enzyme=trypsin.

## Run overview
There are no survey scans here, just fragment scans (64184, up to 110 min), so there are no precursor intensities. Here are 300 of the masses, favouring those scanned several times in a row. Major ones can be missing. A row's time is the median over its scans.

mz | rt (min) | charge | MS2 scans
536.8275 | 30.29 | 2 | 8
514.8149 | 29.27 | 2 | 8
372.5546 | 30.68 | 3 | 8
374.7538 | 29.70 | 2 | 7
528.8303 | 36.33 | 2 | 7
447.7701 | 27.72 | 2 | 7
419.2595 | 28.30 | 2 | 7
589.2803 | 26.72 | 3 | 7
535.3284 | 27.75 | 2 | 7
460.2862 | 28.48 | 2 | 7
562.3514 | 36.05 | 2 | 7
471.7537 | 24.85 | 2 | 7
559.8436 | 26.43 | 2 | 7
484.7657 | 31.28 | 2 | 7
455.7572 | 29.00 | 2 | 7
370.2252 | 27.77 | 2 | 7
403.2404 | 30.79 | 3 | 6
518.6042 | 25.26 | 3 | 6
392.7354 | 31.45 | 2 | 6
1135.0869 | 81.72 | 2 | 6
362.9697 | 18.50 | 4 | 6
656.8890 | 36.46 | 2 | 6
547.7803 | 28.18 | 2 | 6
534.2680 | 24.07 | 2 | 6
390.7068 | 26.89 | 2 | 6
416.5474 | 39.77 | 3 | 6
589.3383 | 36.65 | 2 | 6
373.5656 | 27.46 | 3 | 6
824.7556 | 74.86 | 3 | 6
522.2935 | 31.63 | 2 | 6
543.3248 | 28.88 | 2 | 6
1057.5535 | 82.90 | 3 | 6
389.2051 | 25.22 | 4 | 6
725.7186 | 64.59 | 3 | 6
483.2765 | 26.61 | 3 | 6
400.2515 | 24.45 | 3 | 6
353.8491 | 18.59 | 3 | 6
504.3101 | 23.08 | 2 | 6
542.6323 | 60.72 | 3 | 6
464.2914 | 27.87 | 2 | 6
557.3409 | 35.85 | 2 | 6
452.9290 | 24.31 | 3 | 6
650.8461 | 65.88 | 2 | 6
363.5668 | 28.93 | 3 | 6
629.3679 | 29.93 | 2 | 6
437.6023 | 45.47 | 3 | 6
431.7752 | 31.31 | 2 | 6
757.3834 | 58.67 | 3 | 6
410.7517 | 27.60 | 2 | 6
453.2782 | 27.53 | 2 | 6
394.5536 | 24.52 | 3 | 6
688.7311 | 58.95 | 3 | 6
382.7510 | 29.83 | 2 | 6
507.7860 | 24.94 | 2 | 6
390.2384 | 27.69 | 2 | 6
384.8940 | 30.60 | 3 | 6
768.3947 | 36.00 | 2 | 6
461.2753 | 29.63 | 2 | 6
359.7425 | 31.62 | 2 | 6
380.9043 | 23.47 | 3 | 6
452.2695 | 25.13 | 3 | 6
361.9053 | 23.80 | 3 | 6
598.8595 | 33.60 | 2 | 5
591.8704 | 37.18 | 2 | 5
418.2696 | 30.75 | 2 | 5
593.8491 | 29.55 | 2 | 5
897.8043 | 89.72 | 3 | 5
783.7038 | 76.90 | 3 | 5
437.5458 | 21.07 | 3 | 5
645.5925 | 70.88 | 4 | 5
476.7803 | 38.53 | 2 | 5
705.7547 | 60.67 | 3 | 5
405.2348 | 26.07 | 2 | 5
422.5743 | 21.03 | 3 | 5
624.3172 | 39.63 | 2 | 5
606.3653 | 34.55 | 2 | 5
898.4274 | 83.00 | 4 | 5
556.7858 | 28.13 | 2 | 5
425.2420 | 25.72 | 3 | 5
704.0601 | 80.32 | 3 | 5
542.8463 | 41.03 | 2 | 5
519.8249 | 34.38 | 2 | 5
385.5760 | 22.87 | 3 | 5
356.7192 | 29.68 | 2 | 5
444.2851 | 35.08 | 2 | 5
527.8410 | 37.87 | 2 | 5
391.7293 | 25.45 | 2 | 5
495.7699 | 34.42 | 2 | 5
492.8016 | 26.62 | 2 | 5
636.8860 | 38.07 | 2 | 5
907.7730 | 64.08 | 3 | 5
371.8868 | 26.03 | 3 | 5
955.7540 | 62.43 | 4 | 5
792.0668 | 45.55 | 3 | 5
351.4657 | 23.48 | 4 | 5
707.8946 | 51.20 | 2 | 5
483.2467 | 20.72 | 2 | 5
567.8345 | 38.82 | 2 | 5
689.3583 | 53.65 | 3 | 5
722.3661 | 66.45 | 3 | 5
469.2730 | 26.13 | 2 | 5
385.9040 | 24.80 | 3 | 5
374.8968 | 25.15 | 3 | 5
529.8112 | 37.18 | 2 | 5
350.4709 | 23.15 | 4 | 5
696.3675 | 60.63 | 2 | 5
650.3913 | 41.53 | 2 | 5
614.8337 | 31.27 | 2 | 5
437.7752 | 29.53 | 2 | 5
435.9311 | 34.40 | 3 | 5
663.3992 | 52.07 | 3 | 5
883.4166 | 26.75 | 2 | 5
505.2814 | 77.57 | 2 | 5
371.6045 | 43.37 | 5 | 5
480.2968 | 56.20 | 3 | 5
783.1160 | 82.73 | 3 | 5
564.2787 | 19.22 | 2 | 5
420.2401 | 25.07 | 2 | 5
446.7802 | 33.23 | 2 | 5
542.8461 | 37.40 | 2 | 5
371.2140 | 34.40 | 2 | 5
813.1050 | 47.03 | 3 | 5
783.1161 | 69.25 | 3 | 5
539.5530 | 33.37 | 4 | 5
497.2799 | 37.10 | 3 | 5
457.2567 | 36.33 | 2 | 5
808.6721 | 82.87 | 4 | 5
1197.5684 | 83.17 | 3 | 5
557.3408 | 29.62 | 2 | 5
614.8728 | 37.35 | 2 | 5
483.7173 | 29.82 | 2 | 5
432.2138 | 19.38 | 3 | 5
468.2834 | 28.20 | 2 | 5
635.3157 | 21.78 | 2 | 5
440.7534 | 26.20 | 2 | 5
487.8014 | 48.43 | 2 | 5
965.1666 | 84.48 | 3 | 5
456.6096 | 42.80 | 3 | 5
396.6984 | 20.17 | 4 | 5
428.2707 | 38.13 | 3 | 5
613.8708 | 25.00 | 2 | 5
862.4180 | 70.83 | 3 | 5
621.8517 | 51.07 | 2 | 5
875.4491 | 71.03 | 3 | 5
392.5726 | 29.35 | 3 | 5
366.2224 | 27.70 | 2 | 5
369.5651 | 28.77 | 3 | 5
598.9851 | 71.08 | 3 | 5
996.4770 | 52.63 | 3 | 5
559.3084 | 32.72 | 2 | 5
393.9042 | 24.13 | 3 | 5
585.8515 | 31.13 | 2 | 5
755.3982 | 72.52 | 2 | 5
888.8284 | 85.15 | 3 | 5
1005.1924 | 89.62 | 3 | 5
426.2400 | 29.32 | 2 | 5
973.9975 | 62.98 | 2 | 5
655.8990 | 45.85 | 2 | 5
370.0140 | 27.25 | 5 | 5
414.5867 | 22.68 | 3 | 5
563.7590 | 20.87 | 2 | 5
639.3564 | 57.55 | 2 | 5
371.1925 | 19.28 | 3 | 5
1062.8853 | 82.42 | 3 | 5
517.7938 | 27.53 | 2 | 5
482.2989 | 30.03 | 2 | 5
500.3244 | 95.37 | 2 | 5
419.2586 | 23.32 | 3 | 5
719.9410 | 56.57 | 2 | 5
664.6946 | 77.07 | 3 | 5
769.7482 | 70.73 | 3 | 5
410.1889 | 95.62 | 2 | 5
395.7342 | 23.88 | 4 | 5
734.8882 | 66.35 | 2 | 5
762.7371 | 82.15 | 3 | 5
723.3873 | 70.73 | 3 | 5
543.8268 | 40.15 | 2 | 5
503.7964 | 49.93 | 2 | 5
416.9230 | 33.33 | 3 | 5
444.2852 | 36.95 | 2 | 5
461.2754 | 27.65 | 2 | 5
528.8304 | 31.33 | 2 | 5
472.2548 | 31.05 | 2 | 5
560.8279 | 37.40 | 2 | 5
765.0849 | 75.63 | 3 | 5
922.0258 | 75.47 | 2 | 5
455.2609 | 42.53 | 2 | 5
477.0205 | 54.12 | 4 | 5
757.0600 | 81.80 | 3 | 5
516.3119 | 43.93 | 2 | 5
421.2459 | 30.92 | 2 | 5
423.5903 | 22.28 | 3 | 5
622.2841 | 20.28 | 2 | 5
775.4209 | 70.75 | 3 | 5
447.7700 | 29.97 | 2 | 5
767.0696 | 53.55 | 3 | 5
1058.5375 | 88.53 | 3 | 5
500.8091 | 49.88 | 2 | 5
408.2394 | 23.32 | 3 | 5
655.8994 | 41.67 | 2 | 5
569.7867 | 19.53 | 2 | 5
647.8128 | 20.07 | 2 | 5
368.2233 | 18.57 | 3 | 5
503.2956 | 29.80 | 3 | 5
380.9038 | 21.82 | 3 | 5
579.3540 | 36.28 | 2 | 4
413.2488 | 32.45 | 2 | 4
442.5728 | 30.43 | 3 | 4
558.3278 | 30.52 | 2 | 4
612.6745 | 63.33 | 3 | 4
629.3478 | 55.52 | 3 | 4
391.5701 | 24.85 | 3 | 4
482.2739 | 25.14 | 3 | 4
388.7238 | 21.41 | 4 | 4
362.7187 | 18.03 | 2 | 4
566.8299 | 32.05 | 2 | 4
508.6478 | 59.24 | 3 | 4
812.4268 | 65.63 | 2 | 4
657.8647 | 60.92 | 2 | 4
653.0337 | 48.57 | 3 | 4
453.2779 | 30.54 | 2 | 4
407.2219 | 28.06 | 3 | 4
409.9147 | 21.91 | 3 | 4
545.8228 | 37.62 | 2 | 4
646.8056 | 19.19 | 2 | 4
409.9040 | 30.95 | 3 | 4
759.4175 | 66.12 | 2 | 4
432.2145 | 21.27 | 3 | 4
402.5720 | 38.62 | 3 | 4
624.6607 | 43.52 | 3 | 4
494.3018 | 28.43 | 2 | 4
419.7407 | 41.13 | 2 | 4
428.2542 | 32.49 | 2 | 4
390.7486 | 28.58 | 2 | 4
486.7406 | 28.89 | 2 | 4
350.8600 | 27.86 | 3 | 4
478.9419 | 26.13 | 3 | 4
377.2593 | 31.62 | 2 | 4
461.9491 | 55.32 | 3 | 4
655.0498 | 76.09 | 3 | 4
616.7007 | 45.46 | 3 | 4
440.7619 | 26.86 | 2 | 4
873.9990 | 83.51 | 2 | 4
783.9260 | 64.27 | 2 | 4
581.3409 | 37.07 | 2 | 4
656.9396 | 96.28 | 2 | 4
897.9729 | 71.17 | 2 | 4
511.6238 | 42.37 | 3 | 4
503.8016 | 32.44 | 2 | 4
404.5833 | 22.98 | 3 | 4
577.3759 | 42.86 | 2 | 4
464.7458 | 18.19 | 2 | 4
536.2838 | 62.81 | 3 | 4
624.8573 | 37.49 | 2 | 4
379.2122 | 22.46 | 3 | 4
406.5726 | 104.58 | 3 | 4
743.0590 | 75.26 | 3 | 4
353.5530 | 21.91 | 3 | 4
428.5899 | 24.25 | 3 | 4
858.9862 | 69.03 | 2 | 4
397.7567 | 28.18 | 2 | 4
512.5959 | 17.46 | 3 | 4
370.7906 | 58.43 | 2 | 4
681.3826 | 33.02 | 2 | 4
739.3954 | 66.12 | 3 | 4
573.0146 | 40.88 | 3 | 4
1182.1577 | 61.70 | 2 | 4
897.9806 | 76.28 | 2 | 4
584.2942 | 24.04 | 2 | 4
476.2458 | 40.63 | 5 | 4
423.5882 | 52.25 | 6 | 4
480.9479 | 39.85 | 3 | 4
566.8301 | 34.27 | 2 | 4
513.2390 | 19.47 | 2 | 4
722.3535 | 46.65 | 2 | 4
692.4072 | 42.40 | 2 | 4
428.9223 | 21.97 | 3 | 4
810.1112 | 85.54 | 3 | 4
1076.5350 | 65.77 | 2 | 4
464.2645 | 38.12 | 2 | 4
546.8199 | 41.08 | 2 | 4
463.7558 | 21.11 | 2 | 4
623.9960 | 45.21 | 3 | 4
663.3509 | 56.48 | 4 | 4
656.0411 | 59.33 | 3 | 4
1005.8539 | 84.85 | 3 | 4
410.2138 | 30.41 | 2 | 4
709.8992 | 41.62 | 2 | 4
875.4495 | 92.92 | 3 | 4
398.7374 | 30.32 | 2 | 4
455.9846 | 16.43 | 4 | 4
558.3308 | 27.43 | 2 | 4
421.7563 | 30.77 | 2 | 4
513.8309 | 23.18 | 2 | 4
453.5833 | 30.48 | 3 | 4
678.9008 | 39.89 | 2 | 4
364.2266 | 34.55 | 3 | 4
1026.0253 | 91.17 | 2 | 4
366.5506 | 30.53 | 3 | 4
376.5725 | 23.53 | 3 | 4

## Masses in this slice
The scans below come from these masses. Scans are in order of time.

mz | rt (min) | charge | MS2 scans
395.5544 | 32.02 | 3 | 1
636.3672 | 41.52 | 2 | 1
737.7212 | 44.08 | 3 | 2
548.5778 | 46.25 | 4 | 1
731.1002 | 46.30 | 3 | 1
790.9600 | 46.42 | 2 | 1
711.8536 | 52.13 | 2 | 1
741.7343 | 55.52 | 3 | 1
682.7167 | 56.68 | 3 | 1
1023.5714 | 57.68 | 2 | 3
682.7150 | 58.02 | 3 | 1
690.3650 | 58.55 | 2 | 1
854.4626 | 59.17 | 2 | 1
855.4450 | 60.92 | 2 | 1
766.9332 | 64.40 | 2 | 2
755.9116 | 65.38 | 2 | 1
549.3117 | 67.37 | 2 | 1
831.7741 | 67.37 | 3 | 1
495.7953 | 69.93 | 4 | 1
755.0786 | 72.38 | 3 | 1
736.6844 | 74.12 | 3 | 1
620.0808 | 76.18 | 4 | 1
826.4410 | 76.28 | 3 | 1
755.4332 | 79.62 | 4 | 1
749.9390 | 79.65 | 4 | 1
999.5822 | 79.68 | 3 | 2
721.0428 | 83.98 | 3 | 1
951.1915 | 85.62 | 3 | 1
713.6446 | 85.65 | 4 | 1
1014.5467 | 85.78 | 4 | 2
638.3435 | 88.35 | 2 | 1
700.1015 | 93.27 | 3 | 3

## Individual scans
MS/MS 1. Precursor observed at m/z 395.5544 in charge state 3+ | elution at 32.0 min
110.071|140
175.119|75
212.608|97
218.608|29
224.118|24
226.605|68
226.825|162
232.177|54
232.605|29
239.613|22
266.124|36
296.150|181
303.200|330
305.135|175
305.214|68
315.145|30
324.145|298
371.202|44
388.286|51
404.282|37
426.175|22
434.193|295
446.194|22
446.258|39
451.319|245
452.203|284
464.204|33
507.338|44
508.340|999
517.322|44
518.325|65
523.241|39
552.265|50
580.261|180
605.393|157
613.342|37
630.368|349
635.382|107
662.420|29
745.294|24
Fragment assignments: 451.32: y1 +K[TMTpro] | 508.34: y2 +G | 605.39: y3 +P | 303.20: y3^2 | 662.42: y4 +G | 324.15: b2 +HW | 452.20: b3 +Q | 226.61: b3^2 | 523.24: b4 +A | 580.26: b5 +G | 434.19: b3-18 | 296.15: a2 | 552.27: a5 | 315.15: internal WQ | 110.07: Imm-H | 305.21: intact tag
Ranked matches:
1) HWQAGPGK[TMTpro] - 0.99

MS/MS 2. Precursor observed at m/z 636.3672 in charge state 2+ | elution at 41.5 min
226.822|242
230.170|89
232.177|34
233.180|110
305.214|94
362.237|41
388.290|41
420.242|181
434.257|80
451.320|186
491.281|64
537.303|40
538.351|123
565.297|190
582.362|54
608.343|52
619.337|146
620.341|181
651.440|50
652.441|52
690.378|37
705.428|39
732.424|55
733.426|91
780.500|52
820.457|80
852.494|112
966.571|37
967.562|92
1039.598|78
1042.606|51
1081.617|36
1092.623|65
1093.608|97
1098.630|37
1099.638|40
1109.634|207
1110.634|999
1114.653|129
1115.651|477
Fragment assignments: 451.32: y1 +K[TMTpro] | 582.36: y2 +M | 852.49: y6 | 420.24: b1 +[TMTpro]-N[Deamidated] | 619.34: b4 +GAA | 690.38: b5 +A | 305.21: intact tag
Ranked matches:
1) [TMTpro]-N[Deamidated]GAAAMK[TMTpro] - 0.60

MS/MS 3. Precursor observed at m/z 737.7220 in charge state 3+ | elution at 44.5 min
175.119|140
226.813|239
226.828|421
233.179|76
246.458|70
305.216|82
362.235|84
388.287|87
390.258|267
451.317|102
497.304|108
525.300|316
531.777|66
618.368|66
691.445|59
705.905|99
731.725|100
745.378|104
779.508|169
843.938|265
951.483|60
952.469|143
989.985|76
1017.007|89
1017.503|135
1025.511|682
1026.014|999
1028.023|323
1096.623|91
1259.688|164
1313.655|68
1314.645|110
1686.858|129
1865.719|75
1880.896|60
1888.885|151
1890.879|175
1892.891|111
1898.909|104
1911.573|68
Fragment assignments: -
Ranked matches: none found

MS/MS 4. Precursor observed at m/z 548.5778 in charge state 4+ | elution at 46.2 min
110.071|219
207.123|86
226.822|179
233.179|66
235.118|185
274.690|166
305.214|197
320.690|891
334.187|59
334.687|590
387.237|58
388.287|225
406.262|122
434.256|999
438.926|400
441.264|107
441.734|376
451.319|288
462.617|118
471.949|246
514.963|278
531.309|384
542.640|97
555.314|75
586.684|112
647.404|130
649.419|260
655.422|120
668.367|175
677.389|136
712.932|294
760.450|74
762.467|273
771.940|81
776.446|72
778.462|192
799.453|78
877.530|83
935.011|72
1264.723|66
Fragment assignments: 451.32: y1 +K[TMTpro] | 274.69: y2^2 +P | 649.42: y3 +T | 778.46: y4 +E | 877.53: y5 +V | 655.42: y6^2 +K[TMTpro] | 712.93: y7^2 +D | 762.47: y8^2 +V | 586.68: y10^3 +PH | 434.26: b1 +[TMTpro]-E | 531.31: b2 +P | 668.37: b3 +H | 334.69: b3^2 | 441.73: b5^2 +VD | 438.93: b6^3 +K[TMTpro] | 471.95: b7^3 +V | 771.94: b8^2 +E | 514.96: b8^3 | 760.45: y4-18 | 406.26: a1 | 207.12: internal PH-28 | 235.12: internal PH | 334.19: internal PHV | 647.40: internal VDK[TMTpro] | 776.45: internal DK[TMTpro]VE | 110.07: Imm-H | 305.21: intact tag
Ranked matches:
1) [TMTpro]-EPHVDK[TMTpro]VETPK[TMTpro] - 0.99

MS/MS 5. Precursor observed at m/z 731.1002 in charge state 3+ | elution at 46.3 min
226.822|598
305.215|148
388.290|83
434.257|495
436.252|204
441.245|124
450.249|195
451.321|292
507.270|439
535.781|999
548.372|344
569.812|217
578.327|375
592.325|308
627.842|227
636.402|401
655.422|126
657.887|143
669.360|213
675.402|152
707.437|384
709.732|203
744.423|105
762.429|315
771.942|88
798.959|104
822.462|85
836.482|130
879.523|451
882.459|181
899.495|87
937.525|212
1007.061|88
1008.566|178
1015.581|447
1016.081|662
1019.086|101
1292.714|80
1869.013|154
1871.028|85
Same neutral mass as scan 4, at another charge and at about the same time. Recurring here: that scan's b1, b8^2, y1 and y6^2.
Fragment assignments: 451.32: y1 +K[TMTpro] | 548.37: y2 +P | 655.42: y6^2 | 879.52: y10^2 | 434.26: b1 +[TMTpro]-E | 882.46: b5 | 657.89: b6^2 +K[TMTpro] | 771.94: b8^2 +VE | 822.46: b9^2 +T | 305.22: intact tag
Ranked matches:
1) [TMTpro]-EPHVDK[TMTpro]VETPK[TMTpro] - 0.99
Probable second peptide in the scan: [TMTpro]-LEQSHNGLATEAGQK[TMTpro], charge 3, m/z 731.07; its peaks: 636.40: y3 | 675.40: b3 | 707.44: y4 | 762.43: b4 | 836.48: y5 | 899.50: b5 | 937.53: y6 | 1008.57: y7 | 1292.71: y10

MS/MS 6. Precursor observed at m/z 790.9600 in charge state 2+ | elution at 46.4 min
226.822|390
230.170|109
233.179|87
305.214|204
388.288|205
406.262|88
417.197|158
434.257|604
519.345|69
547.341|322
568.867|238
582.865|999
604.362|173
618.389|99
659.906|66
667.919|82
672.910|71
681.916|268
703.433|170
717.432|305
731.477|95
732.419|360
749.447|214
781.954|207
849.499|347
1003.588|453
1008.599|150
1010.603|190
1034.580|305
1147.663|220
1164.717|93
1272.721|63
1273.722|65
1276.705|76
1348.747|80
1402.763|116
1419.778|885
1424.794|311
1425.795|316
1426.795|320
Fragment assignments: 417.20: y4 | 849.50: y5 +K[TMTpro] | 1034.58: y7 +GQ | 1147.66: y8 +I | 434.26: b1 +[TMTpro]-E | 547.34: b2 +I | 604.36: b3 +G | 732.42: b4 +Q | 1164.72: b5 +K[TMTpro] | 582.87: b5^2 | 681.92: b7^2 +PT | 717.43: b8^2 +A | 672.91: b7-18^2 | 406.26: a1 | 519.35: a2 | 781.95: precursor-18^2 | 618.39: internal GQK[TMTpro] | 731.48: internal IGQK[TMTpro] | 305.21: intact tag
Ranked matches:
1) [TMTpro]-EIGQK[TMTpro]PTAE - 0.99

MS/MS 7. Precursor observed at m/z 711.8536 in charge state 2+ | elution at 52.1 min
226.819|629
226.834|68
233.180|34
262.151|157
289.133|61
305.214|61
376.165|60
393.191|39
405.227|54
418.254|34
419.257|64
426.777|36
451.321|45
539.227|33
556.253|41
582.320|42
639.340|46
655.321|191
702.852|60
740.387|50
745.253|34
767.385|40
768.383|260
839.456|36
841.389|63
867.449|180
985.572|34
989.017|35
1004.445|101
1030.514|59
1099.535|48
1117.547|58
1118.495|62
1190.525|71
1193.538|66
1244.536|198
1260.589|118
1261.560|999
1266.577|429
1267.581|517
Fragment assignments: 393.19: y3 +SMR | 556.25: y4 +Y | 655.32: y5 +V | 841.39: y7 +GE | 1004.45: y8 +Y | 419.26: b1 +[TMTpro]-N | 582.32: b2 +Y | 639.34: b3 +G | 768.38: b4 +E | 867.45: b5 +V | 1030.51: b6 +Y | 1117.55: b7 +S | 289.13: y2-17 | 376.17: y3-17 | 539.23: y4-17 | 1099.54: b7-18 | 740.39: a4 | 839.46: a5 | 702.85: precursor-18^2 | 305.21: intact tag
Ranked matches:
1) [TMTpro]-NYGEVYSMR - 0.99

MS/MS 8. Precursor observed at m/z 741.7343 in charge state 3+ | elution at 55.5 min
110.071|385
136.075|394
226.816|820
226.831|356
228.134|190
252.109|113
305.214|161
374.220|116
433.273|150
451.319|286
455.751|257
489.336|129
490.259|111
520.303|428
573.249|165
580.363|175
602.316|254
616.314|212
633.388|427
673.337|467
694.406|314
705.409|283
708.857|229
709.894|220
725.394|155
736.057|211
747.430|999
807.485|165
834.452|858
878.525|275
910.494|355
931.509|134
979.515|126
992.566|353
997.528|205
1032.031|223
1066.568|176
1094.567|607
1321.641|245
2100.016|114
Fragment assignments: 451.32: y1 +K[TMTpro] | 580.36: y2 +E | 694.41: y3 +N | 807.49: y4 +L | 878.53: y5 +A | 992.57: y6 +N | 489.34: b2 +[TMTpro]-LA | 705.41: b4 +SE | 834.45: b5 +E | 931.51: b6 +P | 1094.57: b7 +Y | 616.31: b8^2 +H | 673.34: b9^2 +N | 708.86: b10^2 +A | 1066.57: a7 | 736.06: precursor-17^3 | 228.13: internal LN | 252.11: internal HN | 110.07: Imm-H | 136.08: Imm-Y | 305.21: intact tag
Ranked matches:
1) [TMTpro]-LASEEPYHNALNEK[TMTpro] - 0.99

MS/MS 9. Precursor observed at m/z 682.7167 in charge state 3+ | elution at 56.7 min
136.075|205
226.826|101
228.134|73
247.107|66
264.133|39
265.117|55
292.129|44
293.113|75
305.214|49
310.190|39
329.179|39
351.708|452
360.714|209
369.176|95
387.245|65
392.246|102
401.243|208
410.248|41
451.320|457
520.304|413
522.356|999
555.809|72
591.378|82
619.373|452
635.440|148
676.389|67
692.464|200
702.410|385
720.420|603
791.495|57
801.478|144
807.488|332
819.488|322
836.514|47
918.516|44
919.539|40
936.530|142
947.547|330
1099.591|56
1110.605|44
Fragment assignments: 451.32: y1 +K[TMTpro] | 522.36: y2 +A | 635.44: y3 +I | 692.46: y4 +G | 807.49: y5 +N[Deamidated] | 936.53: y6 +E | 1099.59: y7 +Y | 392.25: b1 +[TMTpro]-S | 520.30: b2 +Q | 619.37: b3 +V | 720.42: b4 +T | 819.49: b5 +V | 947.55: b6 +Q | 1110.61: b7 +Y | 918.52: y6-18 | 702.41: b4-18 | 801.48: b5-18 | 591.38: a3 | 791.50: a5 | 228.13: internal QV | 264.13: internal QY-28 | 265.12: internal YE-28 | 292.13: internal QY | 293.11: internal YE | 329.18: internal QVT | 136.08: Imm-Y | 305.21: intact tag
Ranked matches:
1) [TMTpro]-SQVTVQYEN[Deamidated]GIAK[TMTpro] - 0.99

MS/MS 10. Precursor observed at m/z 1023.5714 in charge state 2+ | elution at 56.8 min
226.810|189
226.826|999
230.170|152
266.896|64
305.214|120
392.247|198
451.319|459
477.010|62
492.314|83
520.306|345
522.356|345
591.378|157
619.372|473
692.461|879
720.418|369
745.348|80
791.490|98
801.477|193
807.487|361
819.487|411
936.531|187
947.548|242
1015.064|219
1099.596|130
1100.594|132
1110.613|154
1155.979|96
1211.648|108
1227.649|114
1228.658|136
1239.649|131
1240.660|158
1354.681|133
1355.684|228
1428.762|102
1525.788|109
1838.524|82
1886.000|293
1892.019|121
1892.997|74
The same neutral mass as scan 9, at another charge and at about the same time. Shared peaks include scan 9's b6, b7, y1, y2, y4, y5, y6 and y7.
Fragment assignments: 451.32: y1 +K[TMTpro] | 522.36: y2 +A | 692.46: y4 +GI | 807.49: y5 +N[Deamidated] | 936.53: y6 +E | 1099.60: y7 +Y | 1227.65: y8 +Q | 392.25: b1 +[TMTpro]-S | 520.31: b2 +Q | 619.37: b3 +V | 720.42: b4 +T | 819.49: b5 +V | 947.55: b6 +Q | 1110.61: b7 +Y | 1239.65: b8 +E | 1354.68: b9 +N[Deamidated] | 801.48: b5-18 | 492.31: a2 | 591.38: a3 | 791.49: a5 | 1015.06: precursor-17^2 | 305.21: intact tag | 1100.59: y7 13C | 1228.66: y8 13C | 1240.66: b8 13C
Ranked matches:
1) [TMTpro]-SQVTVQYEN[Deamidated]GIAK[TMTpro] - 0.99

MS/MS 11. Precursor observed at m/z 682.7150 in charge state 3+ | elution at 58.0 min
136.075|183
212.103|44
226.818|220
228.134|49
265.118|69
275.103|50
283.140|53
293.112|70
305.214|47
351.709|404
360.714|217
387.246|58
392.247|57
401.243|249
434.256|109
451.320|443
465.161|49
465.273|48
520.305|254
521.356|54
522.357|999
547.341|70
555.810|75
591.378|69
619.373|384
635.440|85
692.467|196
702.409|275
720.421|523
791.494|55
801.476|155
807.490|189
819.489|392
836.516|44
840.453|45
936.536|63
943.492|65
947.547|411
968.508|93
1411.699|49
The same neutral mass as scan 10, at another charge. Recurring here: that scan's b4, b5, b6, y1, y2, y4, y5 and y6.
Fragment assignments: 451.32: y1 +K[TMTpro] | 522.36: y2 +A | 635.44: y3 +I | 692.47: y4 +G | 807.49: y5 +N[Deamidated] | 936.54: y6 +E | 392.25: b1 +[TMTpro]-S | 520.31: b2 +Q | 619.37: b3 +V | 720.42: b4 +T | 819.49: b5 +V | 947.55: b6 +Q | 1411.70: b10 | 702.41: b4-18 | 801.48: b5-18 | 591.38: a3 | 791.49: a5 | 228.13: internal QV | 265.12: internal YE-28 | 275.10: internal YE-18 | 293.11: internal YE | 465.16: internal YEN[Deamidated]G | 136.08: Imm-Y | 305.21: intact tag
Ranked matches:
1) [TMTpro]-SQVTVQYEN[Deamidated]GIAK[TMTpro] - 0.99

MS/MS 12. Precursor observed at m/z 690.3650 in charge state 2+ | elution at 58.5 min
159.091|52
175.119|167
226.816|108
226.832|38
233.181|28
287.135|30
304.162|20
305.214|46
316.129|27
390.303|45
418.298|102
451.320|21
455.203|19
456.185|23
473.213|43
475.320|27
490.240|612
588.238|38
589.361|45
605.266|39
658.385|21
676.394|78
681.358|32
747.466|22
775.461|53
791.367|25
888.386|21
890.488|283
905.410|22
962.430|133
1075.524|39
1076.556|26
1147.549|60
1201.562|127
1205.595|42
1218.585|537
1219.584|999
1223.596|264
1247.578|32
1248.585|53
Fragment assignments: 175.12: y1 +R | 304.16: y2 +E | 490.24: y3 +W | 605.27: y4 +D | 791.37: y6 +SV | 905.41: y7 +N | 962.43: y8 +G | 418.30: b1 +[TMTpro]-L | 475.32: b2 +G | 589.36: b3 +N | 676.39: b4 +S | 775.46: b5 +V | 890.49: b6 +D | 287.14: y2-17 | 473.21: y3-17 | 588.24: y4-17 | 888.39: y7-17 | 658.39: b4-18 | 390.30: a1 | 747.47: a5 | 681.36: precursor-18^2 | 316.13: internal WE | 159.09: Imm-W | 305.21: intact tag
Ranked matches:
1) [TMTpro]-LGNSVDWER - 0.99

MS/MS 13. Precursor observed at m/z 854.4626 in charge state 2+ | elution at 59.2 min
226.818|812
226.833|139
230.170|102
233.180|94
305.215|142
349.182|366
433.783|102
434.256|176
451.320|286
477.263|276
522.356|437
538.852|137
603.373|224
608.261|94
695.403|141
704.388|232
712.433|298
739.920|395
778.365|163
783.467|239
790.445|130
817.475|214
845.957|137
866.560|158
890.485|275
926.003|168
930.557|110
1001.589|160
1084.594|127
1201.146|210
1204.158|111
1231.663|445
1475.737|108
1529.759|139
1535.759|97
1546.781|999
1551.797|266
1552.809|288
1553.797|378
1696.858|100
Fragment assignments: 349.18: y3 +SSR | 608.26: y6 +SGD | 778.37: y8 +AV | 1231.66: y12 | 477.26: b2 +[TMTpro]-GD | 704.39: b4 +VQ | 817.48: b5 +L | 930.56: b6 +I | 1001.59: b7 +A | 845.96: precursor-17^2 | 305.22: intact tag
Ranked matches:
1) [TMTpro]-GDVQLIAVSGDSSR - 0.99

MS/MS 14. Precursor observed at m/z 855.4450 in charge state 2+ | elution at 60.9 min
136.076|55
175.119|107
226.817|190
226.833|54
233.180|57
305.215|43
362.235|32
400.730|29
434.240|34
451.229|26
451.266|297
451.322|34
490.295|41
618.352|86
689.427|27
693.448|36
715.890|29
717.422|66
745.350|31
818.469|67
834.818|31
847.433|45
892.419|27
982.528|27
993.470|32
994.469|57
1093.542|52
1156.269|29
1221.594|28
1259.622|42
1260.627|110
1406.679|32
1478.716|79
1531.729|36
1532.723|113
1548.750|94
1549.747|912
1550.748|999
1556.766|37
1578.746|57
Fragment assignments: 175.12: y1 +R | 451.27: y3 +YI | 892.42: y6 +YYD | 993.47: y7 +T | 362.24: b1 +[TMTpro]-G | 490.30: b2 +Q | 618.35: b3 +Q | 717.42: b4 +V | 818.47: b5 +T | 1259.62: b8 +YYD | 434.24: y3-17 | 689.43: a4 | 136.08: Imm-Y | 305.22: intact tag
Ranked matches:
1) [TMTpro]-GQQVTYYDYIR - 0.99

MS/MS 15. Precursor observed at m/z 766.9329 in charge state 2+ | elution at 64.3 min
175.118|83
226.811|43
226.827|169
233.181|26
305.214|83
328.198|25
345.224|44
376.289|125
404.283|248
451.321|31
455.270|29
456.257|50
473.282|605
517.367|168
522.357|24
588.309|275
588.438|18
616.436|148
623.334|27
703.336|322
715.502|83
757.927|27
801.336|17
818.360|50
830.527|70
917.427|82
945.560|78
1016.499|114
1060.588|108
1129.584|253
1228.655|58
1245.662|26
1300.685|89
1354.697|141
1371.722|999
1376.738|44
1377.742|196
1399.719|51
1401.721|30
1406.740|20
Fragment assignments: 175.12: y1 +R | 345.22: y3 +GL | 473.28: y4 +Q | 588.31: y5 +D | 703.34: y6 +D | 818.36: y7 +D | 917.43: y8 +V | 1016.50: y9 +V | 1129.58: y10 +L | 404.28: b1 +[TMTpro]-V | 517.37: b2 +L | 616.44: b3 +V | 715.50: b4 +V | 830.53: b5 +D | 945.56: b6 +D | 1060.59: b7 +D | 1245.66: b9 +QG | 328.20: y3-17 | 455.27: y4-18 | 456.26: y4-17 | 801.34: y7-17 | 376.29: a1 | 588.44: a3 | 757.93: precursor-18^2 | 305.21: intact tag
Ranked matches:
1) [TMTpro]-VLVVDDDQGLR - 0.99

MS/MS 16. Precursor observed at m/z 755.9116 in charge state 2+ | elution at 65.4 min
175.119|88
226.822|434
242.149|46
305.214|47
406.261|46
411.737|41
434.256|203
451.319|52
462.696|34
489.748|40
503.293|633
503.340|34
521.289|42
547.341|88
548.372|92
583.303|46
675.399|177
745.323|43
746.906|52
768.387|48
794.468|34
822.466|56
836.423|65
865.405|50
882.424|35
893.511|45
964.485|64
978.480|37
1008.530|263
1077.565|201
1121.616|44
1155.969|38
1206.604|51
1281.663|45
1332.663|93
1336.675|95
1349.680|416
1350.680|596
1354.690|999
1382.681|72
Fragment assignments: 175.12: y1 +R | 503.29: y4 +LQS | 836.42: y7 +FAD | 964.49: y8 +Q | 1077.57: y9 +L | 434.26: b1 +[TMTpro]-E | 547.34: b2 +L | 675.40: b3 +Q | 822.47: b4 +F | 893.51: b5 +A | 1008.53: b6 +D | 1121.62: b7 +L | 406.26: a1 | 794.47: a4 | 746.91: precursor-18^2 | 305.21: intact tag
Ranked matches:
1) [TMTpro]-ELQFADLQSR - 0.99

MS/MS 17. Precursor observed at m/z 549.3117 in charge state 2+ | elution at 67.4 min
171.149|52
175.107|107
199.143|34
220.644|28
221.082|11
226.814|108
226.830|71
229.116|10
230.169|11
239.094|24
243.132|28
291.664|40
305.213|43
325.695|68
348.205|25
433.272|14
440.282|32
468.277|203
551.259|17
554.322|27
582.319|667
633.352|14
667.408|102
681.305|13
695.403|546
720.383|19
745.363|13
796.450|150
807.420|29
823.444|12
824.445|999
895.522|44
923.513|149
Fragment assignments: 175.11: y2 +VG | 468.28: b1 +[TMTpro]-Y | 582.32: b2 +N | 695.40: b3 +L | 824.45: b4 +E | 923.51: b5 +V | 807.42: b4-17 | 440.28: a1 | 554.32: a2 | 667.41: a3 | 796.45: a4 | 895.52: a5 | 171.15: internal VV-28 | 199.14: internal VV | 229.12: internal EV | 243.13: internal LE | 305.21: intact tag
Ranked matches:
1) [TMTpro]-YNLEVVG - 0.60

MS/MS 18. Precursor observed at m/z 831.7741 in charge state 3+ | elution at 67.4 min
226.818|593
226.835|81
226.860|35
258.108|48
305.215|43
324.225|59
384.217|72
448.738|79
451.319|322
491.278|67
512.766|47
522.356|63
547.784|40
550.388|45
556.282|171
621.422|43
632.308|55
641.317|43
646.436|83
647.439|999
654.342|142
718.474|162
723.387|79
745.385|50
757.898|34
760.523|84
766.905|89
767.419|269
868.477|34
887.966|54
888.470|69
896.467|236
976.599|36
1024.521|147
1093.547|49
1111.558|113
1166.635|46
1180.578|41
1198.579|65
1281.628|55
Fragment assignments: 451.32: y1 +K[TMTpro] | 550.39: y2 +V | 647.44: y3 +P | 324.23: y3^2 | 760.52: y4 +I | 976.60: y6 +SE | 491.28: b2 +[TMTpro]-AD | 654.34: b3 +Y | 767.42: b4 +L | 896.47: b5 +E | 1024.52: b6 +Q | 1111.56: b7 +S | 1198.58: b8 +S | 1093.55: b7-18 | 1180.58: b8-18 | 1281.63: b9-18 | 868.48: a5 | 258.11: internal EQ | 305.22: intact tag
Ranked matches:
1) [TMTpro]-ADYLEQSSTM[Oxidation]ASEIPVK[TMTpro] - 0.99

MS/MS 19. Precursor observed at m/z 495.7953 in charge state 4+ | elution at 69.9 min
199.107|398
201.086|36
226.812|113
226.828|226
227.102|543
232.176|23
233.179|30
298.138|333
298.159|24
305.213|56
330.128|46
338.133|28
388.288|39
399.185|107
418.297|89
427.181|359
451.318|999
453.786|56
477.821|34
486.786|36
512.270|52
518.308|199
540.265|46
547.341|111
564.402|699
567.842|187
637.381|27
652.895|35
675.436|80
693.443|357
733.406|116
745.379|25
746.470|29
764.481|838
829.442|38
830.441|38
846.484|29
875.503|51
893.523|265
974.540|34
Fragment assignments: 451.32: y1 +K[TMTpro] | 637.38: y3 +GE | 453.79: y5^2 +LR | 518.31: y6^2 +E | 567.84: y7^2 +V | 652.90: y9^2 +GL | 418.30: b1 +[TMTpro]-L | 547.34: b2 +E | 733.41: b4 +EG | 846.48: b5 +L | 305.21: intact tag
Ranked matches:
1) [TMTpro]-LEEGLVELRGEK[TMTpro] - 0.99

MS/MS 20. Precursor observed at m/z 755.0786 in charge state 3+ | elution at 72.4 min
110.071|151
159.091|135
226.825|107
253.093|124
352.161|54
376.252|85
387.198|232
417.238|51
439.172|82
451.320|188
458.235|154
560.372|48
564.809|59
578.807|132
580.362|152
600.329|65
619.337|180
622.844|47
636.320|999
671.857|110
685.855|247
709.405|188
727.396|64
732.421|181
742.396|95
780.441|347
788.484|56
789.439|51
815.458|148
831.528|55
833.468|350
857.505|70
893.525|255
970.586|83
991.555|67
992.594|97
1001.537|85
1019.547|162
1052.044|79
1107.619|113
Fragment assignments: 451.32: y1 +K[TMTpro] | 580.36: y2 +E | 709.41: y3 +E | 780.44: y4 +A | 893.53: y5 +L | 992.59: y6 +V | 1107.62: y7 +D | 622.84: y8^2 +H | 376.25: b1 +[TMTpro]-A | 619.34: b3 +NE | 732.42: b4 +L | 833.47: b5 +T | 1019.55: b6 +W | 578.81: b7^2 +H | 636.32: b8^2 +D | 685.86: b9^2 +V | 742.40: b10^2 +L | 815.46: b5-18 | 1001.54: b6-18 | 991.56: a6 | 253.09: internal HD | 352.16: internal HDV | 439.17: internal WHD | 110.07: Imm-H | 159.09: Imm-W
Ranked matches:
1) [TMTpro]-ANELTWHDVLAEEK[TMTpro] - 0.99

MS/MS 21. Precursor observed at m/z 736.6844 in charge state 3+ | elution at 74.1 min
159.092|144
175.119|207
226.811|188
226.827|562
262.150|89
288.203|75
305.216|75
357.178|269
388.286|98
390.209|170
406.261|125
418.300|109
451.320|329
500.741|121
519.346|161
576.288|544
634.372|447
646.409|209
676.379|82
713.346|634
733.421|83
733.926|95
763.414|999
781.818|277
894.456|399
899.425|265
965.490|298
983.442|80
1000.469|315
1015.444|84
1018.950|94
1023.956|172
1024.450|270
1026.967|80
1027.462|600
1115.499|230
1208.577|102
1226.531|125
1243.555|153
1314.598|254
Fragment assignments: 175.12: y1 +R | 262.15: y2 +S | 390.21: y3 +Q | 576.29: y4 +W | 713.35: y5 +H | 357.18: y5^2 | 899.43: y6 +W | 1000.47: y7 +T | 500.74: y7^2 | 1115.50: y8 +D | 1243.56: y9 +Q | 1314.60: y10 +A | 406.26: b1 +[TMTpro]-T | 519.35: b2 +L | 634.37: b3 +D | 763.41: b4 +E | 894.46: b5 +M | 965.49: b6 +A | 1208.58: b8 +QD | 983.44: y7-17 | 1226.53: y9-17 | 159.09: Imm-W | 305.22: intact tag
Ranked matches:
1) [TMTpro]-TLDEMAQDTWHWQSR - 0.99

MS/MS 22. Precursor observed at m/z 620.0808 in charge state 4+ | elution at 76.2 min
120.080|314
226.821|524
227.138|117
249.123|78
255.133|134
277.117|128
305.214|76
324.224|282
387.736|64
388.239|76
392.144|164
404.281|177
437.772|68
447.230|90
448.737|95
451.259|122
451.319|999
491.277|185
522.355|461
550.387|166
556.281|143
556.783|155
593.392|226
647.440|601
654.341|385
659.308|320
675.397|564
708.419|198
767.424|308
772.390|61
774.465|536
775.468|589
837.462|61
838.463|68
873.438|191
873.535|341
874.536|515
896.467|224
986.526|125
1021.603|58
Against scan 18, the neutral mass is about 16.01 Da lighter. The peaks in common include that scan's b2, b3, b4, b5, y1, y2, y3 and y3^2.
Fragment assignments: 451.32: y1 +K[TMTpro] | 550.39: y2 +V | 647.44: y3 +P | 324.22: y3^2 | 491.28: b2 +[TMTpro]-AD | 654.34: b3 +Y | 767.42: b4 +L | 896.47: b5 +E | 305.21: intact tag
Ranked matches:
1) [TMTpro]-ADYLEQSSTMASEIPVK[TMTpro] - 0.90
Probable second peptide in the scan: [TMTpro]-VVGDVVFEDAAK[TMTpro], charge 3, m/z 619.69; its peaks: 522.36: y2 | 593.39: y3 | 675.40: b4 | 708.42: y4 | 774.47: b5 | 837.46: y5 | 873.54: b6

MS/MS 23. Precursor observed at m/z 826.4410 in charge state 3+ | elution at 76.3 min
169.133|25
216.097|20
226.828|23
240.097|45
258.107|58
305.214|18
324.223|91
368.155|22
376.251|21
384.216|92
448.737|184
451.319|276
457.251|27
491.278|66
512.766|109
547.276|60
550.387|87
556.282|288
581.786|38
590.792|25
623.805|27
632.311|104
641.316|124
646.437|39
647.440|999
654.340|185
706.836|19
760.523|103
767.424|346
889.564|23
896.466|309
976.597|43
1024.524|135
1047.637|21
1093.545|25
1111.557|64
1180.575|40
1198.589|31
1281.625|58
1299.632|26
Same neutral mass as scan 22, in a different charge state and at about the same time. The peaks in common include scan 22's b2, b3, b4, b5, y1, y2, y3 and y3^2.
Fragment assignments: 451.32: y1 +K[TMTpro] | 550.39: y2 +V | 647.44: y3 +P | 324.22: y3^2 | 760.52: y4 +I | 889.56: y5 +E | 976.60: y6 +S | 1047.64: y7 +A | 376.25: b1 +[TMTpro]-A | 491.28: b2 +D | 654.34: b3 +Y | 767.42: b4 +L | 896.47: b5 +E | 1024.52: b6 +Q | 1111.56: b7 +S | 1198.59: b8 +S | 1299.63: b9 +T | 1093.55: b7-18 | 1180.58: b8-18 | 1281.63: b9-18 | 216.10: internal QS | 240.10: internal EQ-18 | 258.11: internal EQ | 305.21: intact tag
Ranked matches:
1) [TMTpro]-ADYLEQSSTMASEIPVK[TMTpro] - 0.99

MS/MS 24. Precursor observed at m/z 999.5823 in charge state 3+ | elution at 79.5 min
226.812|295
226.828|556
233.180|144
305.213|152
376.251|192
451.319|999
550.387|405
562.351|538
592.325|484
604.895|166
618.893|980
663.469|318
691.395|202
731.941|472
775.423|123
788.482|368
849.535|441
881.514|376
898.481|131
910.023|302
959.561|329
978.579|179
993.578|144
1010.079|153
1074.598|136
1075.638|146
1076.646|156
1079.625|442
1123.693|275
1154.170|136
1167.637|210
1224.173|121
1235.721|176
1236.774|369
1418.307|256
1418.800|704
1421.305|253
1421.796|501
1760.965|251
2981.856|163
Fragment assignments: 451.32: y1 +K[TMTpro] | 550.39: y2 +V | 663.47: y3 +L | 849.54: y5 +GE | 978.58: y6 +E | 1079.63: y7 +T | 1235.72: y9 +GV | 1760.97: y14 | 376.25: b1 +[TMTpro]-A | 592.33: b3 +TD | 691.40: b4 +V | 1123.69: b5 +K[TMTpro] | 562.35: b5^2 | 1236.77: b6 +L | 618.89: b6^2 | 731.94: b8^2 +PE | 788.48: b9^2 +L | 881.51: b11^2 +GE | 910.02: b12^2 +G | 959.56: b13^2 +V | 1010.08: b14^2 +T | 1074.60: b15^2 +E | 1167.64: b17^2 +GE | 1224.17: b18^2 +L | 993.58: precursor-18^3 | 305.21: intact tag
Ranked matches:
1) [TMTpro]-ATDVK[TMTpro]LPELGEGVTEGELVK[TMTpro] - 0.99

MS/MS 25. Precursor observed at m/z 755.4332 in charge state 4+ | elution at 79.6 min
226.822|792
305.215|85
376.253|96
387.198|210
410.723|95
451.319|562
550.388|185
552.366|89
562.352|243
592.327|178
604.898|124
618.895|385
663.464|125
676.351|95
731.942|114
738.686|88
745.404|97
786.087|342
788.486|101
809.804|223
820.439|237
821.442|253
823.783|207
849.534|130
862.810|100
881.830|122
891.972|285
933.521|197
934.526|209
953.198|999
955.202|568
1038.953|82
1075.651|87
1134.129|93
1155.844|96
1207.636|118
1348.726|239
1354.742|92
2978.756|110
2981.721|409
Against scan 24, this peptide measures about 21.98 Da heavier. Recurring here: that scan's b5^2, b6^2, b8^2, b9^2, y1, y2, y3 and y5.
Fragment assignments: 451.32: y1 +K[TMTpro] | 550.39: y2 +V | 663.46: y3 +L | 849.53: y5 +GE | 891.97: y14^2 | 809.80: y17^3 +VK[TMTpro]L | 881.83: y19^3 +TD | 376.25: b1 +[TMTpro]-A | 592.33: b3 +TD | 562.35: b5^2 +VK[TMTpro] | 618.90: b6^2 +L | 731.94: b8^2 +PE | 788.49: b9^2 +L | 305.22: intact tag
Ranked matches:
1) [TMTpro]-ATDVK[TMTpro]LPELGEGVTEGELVK[TMTpro] with a sodium ion in place of a proton (+21.982 Da); the site is not settled - 0.90

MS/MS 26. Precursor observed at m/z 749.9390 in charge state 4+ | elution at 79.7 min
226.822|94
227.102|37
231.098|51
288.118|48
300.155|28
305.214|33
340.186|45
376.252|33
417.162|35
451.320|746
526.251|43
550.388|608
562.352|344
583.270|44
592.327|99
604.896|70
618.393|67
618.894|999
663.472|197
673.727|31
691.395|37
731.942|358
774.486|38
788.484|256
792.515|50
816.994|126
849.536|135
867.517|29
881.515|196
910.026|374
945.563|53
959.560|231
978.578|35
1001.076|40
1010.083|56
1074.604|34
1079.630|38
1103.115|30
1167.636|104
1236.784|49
Same neutral mass as scan 24, in a different charge state and at about the same time. Recurring here: scan 24's b15^2, b17^2, y1, y2, y3, y5, y6 and y7.
Fragment assignments: 451.32: y1 +K[TMTpro] | 550.39: y2 +V | 663.47: y3 +L | 792.52: y4 +E | 849.54: y5 +G | 978.58: y6 +E | 1079.63: y7 +T | 376.25: b1 +[TMTpro]-A | 592.33: b3 +TD | 691.40: b4 +V | 562.35: b5^2 +K[TMTpro] | 1236.78: b6 +L | 618.89: b6^2 | 731.94: b8^2 +PE | 788.48: b9^2 +L | 816.99: b10^2 +G | 881.52: b11^2 +E | 910.03: b12^2 +G | 959.56: b13^2 +V | 1010.08: b14^2 +T | 1074.60: b15^2 +E | 1103.12: b16^2 +G | 1167.64: b17^2 +E | 1001.08: b14-18^2 | 227.10: internal PE | 231.10: internal TE | 288.12: internal TEG | 300.16: internal ELG | 340.19: internal LPE | 417.16: internal TEGE | 526.25: internal PELGE | 583.27: internal PELGEG | 305.21: intact tag
Ranked matches:
1) [TMTpro]-ATDVK[TMTpro]LPELGEGVTEGELVK[TMTpro] - 0.99

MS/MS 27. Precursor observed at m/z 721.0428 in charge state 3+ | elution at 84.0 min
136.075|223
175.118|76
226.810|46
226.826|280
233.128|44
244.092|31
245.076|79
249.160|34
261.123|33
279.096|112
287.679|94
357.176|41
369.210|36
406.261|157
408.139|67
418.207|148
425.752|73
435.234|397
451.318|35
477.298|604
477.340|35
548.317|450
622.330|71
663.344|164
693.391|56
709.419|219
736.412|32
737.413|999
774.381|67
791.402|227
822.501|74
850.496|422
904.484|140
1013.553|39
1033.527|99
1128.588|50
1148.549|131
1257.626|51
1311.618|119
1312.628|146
Fragment assignments: 175.12: y1 +R | 435.23: y3 +PY | 548.32: y4 +L | 663.34: y5 +D | 791.40: y6 +Q | 904.48: y7 +L | 1033.53: y8 +E | 1148.55: y9 +D | 1311.62: y10 +Y | 406.26: b1 +[TMTpro]-T | 477.30: b2 +A | 737.41: b4 +PY | 850.50: b5 +I | 1013.55: b6 +Y | 1128.59: b7 +D | 1257.63: b8 +E | 418.21: y3-17 | 774.38: y6-17 | 709.42: a4 | 822.50: a5 | 233.13: internal PY-28 | 244.09: internal QD | 245.08: internal DE | 261.12: internal PY | 279.10: internal YD | 357.18: internal LQD | 408.14: internal YDE | 136.08: Imm-Y | 1312.63: y10 13C
Ranked matches:
1) [TMTpro]-TAPYIYDELQDLPYR - 0.99

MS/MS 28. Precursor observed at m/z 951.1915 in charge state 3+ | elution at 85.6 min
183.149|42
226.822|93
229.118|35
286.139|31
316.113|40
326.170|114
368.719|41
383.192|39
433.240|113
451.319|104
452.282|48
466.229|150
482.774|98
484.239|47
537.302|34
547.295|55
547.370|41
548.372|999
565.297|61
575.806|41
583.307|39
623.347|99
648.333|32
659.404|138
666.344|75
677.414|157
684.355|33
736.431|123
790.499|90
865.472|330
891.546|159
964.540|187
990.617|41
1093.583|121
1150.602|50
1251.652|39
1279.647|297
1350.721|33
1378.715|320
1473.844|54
Fragment assignments: 451.32: y1 +K[TMTpro] | 548.37: y2 +P | 677.41: y3 +E | 790.50: y4 +L | 891.55: y5 +T | 990.62: y6 +V | 1473.84: y11 | 452.28: b1 +[TMTpro]-F | 623.35: b3 +GN | 736.43: b4 +L | 865.47: b5 +E | 964.54: b6 +V | 1093.58: b7 +E | 1150.60: b8 +G | 1279.65: b9 +E | 1378.72: b10 +V | 659.40: y3-18 | 1251.65: a9 | 1350.72: a10 | 229.12: internal EV | 286.14: internal VEG | 316.11: internal EGE | 326.17: internal EVP | 383.19: internal GEVP | 484.24: internal PLDGT | 583.31: internal PLDGTV
Ranked matches:
1) [TMTpro]-FGNLEVEGEVPLDGTVTLEPK[TMTpro] - 0.99

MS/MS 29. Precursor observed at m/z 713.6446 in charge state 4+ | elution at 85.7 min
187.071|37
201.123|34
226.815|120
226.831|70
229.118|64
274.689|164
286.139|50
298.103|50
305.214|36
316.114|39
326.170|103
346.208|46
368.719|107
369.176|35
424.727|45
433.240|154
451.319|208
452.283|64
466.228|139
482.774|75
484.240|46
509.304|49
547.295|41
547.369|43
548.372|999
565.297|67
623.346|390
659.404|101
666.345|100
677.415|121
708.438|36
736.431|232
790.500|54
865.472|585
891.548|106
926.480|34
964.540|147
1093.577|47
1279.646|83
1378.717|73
The same neutral mass as scan 28, at another charge and at about the same time. Recurring here: that scan's b7, b9, b10, y1, y2, y3, y4 and y5.
Fragment assignments: 451.32: y1 +K[TMTpro] | 548.37: y2 +P | 274.69: y2^2 | 677.42: y3 +E | 790.50: y4 +L | 891.55: y5 +T | 452.28: b1 +[TMTpro]-F | 509.30: b2 +G | 623.35: b3 +N | 736.43: b4 +L | 865.47: b5 +E | 964.54: b6 +V | 1093.58: b7 +E | 1279.65: b9 +GE | 1378.72: b10 +V | 659.40: y3-18 | 708.44: a4 | 187.07: internal EG | 201.12: internal TV | 229.12: internal EV | 286.14: internal VEG | 298.10: internal EGE-18 | 316.11: internal EGE | 326.17: internal EVP | 484.24: internal PLDGT | 305.21: intact tag
Ranked matches:
1) [TMTpro]-FGNLEVEGEVPLDGTVTLEPK[TMTpro] - 0.99

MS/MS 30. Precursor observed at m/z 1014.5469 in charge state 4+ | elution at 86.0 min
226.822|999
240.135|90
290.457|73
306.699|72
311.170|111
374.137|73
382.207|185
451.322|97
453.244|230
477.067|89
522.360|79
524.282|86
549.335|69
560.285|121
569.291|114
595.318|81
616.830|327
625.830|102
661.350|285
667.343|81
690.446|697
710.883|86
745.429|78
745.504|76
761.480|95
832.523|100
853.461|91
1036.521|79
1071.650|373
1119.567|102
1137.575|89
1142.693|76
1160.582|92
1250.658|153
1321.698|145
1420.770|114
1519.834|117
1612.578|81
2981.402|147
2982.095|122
Fragment assignments: 451.32: y1 +K[TMTpro] | 522.36: y2 +A | 690.45: y4 +PA | 761.48: y5 +A | 832.52: y6 +A | 1071.65: y9 +PAA | 1142.69: y10 +A | 549.34: b2 +[TMTpro]-MI | 1036.52: b7 | 1137.58: b8 +T | 1250.66: b9 +I | 1321.70: b10 +A | 1420.77: b11 +V | 1519.83: b12 +V | 1119.57: b8-18 | 240.14: internal AAP | 311.17: internal AAAP | 382.21: internal PAAAA | 453.24: internal PAAAAA
Ranked matches:
1) [TMTpro]-MITGAEQ[Deamidated]TIAVVNAQEEEVAAAPAAAAAPAAAAPAAK[TMTpro] - 0.85

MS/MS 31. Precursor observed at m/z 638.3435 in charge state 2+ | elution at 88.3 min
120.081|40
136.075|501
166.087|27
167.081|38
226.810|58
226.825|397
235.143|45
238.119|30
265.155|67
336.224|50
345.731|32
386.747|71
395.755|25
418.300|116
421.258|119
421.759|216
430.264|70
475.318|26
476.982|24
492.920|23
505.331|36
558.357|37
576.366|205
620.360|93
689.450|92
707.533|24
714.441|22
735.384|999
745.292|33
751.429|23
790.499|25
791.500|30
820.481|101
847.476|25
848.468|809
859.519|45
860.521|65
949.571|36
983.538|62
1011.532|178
Fragment assignments: 166.09: y1 +F | 265.16: y2 +V | 418.30: b1 +[TMTpro]-I | 505.33: b2 +S | 620.36: b3 +D | 735.38: b4 +D | 848.47: b5 +L | 1011.53: b6 +Y | 983.54: a6 | 120.08: Imm-F | 136.08: Imm-Y
Ranked matches:
1) [TMTpro]-ISDDLYVF - 0.99

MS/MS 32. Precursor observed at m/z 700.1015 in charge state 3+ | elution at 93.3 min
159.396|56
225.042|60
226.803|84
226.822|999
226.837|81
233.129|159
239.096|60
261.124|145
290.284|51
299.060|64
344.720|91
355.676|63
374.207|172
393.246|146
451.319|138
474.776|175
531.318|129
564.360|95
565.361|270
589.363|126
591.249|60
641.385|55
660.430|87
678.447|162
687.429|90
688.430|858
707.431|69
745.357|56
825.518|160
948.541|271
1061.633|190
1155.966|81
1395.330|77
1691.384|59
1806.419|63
Fragment assignments: 451.32: y1 +K[TMTpro] | 565.36: y2 +N | 678.45: y3 +L | 825.52: y4 +F | 589.36: b3 +[TMTpro]-QVG | 688.43: b4 +V | 948.54: b6 +PY | 1061.63: b7 +I | 374.21: internal PYI
Ranked matches:
1) [TMTpro]-QVGVPYIIVFLNK[TMTpro] - 0.99

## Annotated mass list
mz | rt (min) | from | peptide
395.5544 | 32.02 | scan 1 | HWQAGPGK[TMTpro]
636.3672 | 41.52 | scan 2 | [TMTpro]-N[Deamidated]GAAAMK[TMTpro] (uncertain)
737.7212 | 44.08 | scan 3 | unlabelled
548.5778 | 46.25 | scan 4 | [TMTpro]-EPHVDK[TMTpro]VETPK[TMTpro]
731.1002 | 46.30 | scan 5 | [TMTpro]-EPHVDK[TMTpro]VETPK[TMTpro]
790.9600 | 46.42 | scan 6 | [TMTpro]-EIGQK[TMTpro]PTAE
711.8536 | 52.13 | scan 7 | [TMTpro]-NYGEVYSMR
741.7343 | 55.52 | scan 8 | [TMTpro]-LASEEPYHNALNEK[TMTpro]
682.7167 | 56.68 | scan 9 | [TMTpro]-SQVTVQYEN[Deamidated]GIAK[TMTpro]
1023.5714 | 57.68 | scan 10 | [TMTpro]-SQVTVQYEN[Deamidated]GIAK[TMTpro]
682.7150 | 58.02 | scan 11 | [TMTpro]-SQVTVQYEN[Deamidated]GIAK[TMTpro]
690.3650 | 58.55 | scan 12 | [TMTpro]-LGNSVDWER
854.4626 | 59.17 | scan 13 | [TMTpro]-GDVQLIAVSGDSSR
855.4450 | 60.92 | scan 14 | [TMTpro]-GQQVTYYDYIR
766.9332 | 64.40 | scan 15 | [TMTpro]-VLVVDDDQGLR
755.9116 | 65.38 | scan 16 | [TMTpro]-ELQFADLQSR
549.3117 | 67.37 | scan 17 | [TMTpro]-YNLEVVG (uncertain)
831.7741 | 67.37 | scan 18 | [TMTpro]-ADYLEQSSTM[Oxidation]ASEIPVK[TMTpro]
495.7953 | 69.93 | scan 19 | [TMTpro]-LEEGLVELRGEK[TMTpro]
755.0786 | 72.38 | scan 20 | [TMTpro]-ANELTWHDVLAEEK[TMTpro]
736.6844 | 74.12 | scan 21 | [TMTpro]-TLDEMAQDTWHWQSR
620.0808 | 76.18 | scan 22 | [TMTpro]-ADYLEQSSTMASEIPVK[TMTpro]
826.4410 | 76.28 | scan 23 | [TMTpro]-ADYLEQSSTMASEIPVK[TMTpro]
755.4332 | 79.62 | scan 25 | [TMTpro]-ATDVK[TMTpro]LPELGEGVTEGELVK[TMTpro] with a sodium ion in place of a proton (+21.982 Da) (unlocalised)
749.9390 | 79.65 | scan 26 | [TMTpro]-ATDVK[TMTpro]LPELGEGVTEGELVK[TMTpro]
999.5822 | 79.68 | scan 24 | [TMTpro]-ATDVK[TMTpro]LPELGEGVTEGELVK[TMTpro]
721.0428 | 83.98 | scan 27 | [TMTpro]-TAPYIYDELQDLPYR
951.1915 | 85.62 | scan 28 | [TMTpro]-FGNLEVEGEVPLDGTVTLEPK[TMTpro]
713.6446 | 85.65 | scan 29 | [TMTpro]-FGNLEVEGEVPLDGTVTLEPK[TMTpro]
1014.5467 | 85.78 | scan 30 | [TMTpro]-MITGAEQ[Deamidated]TIAVVNAQEEEVAAAPAAAAAPAAAAPAAK[TMTpro]
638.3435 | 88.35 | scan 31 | [TMTpro]-ISDDLYVF
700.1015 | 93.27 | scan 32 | [TMTpro]-QVGVPYIIVFLNK[TMTpro]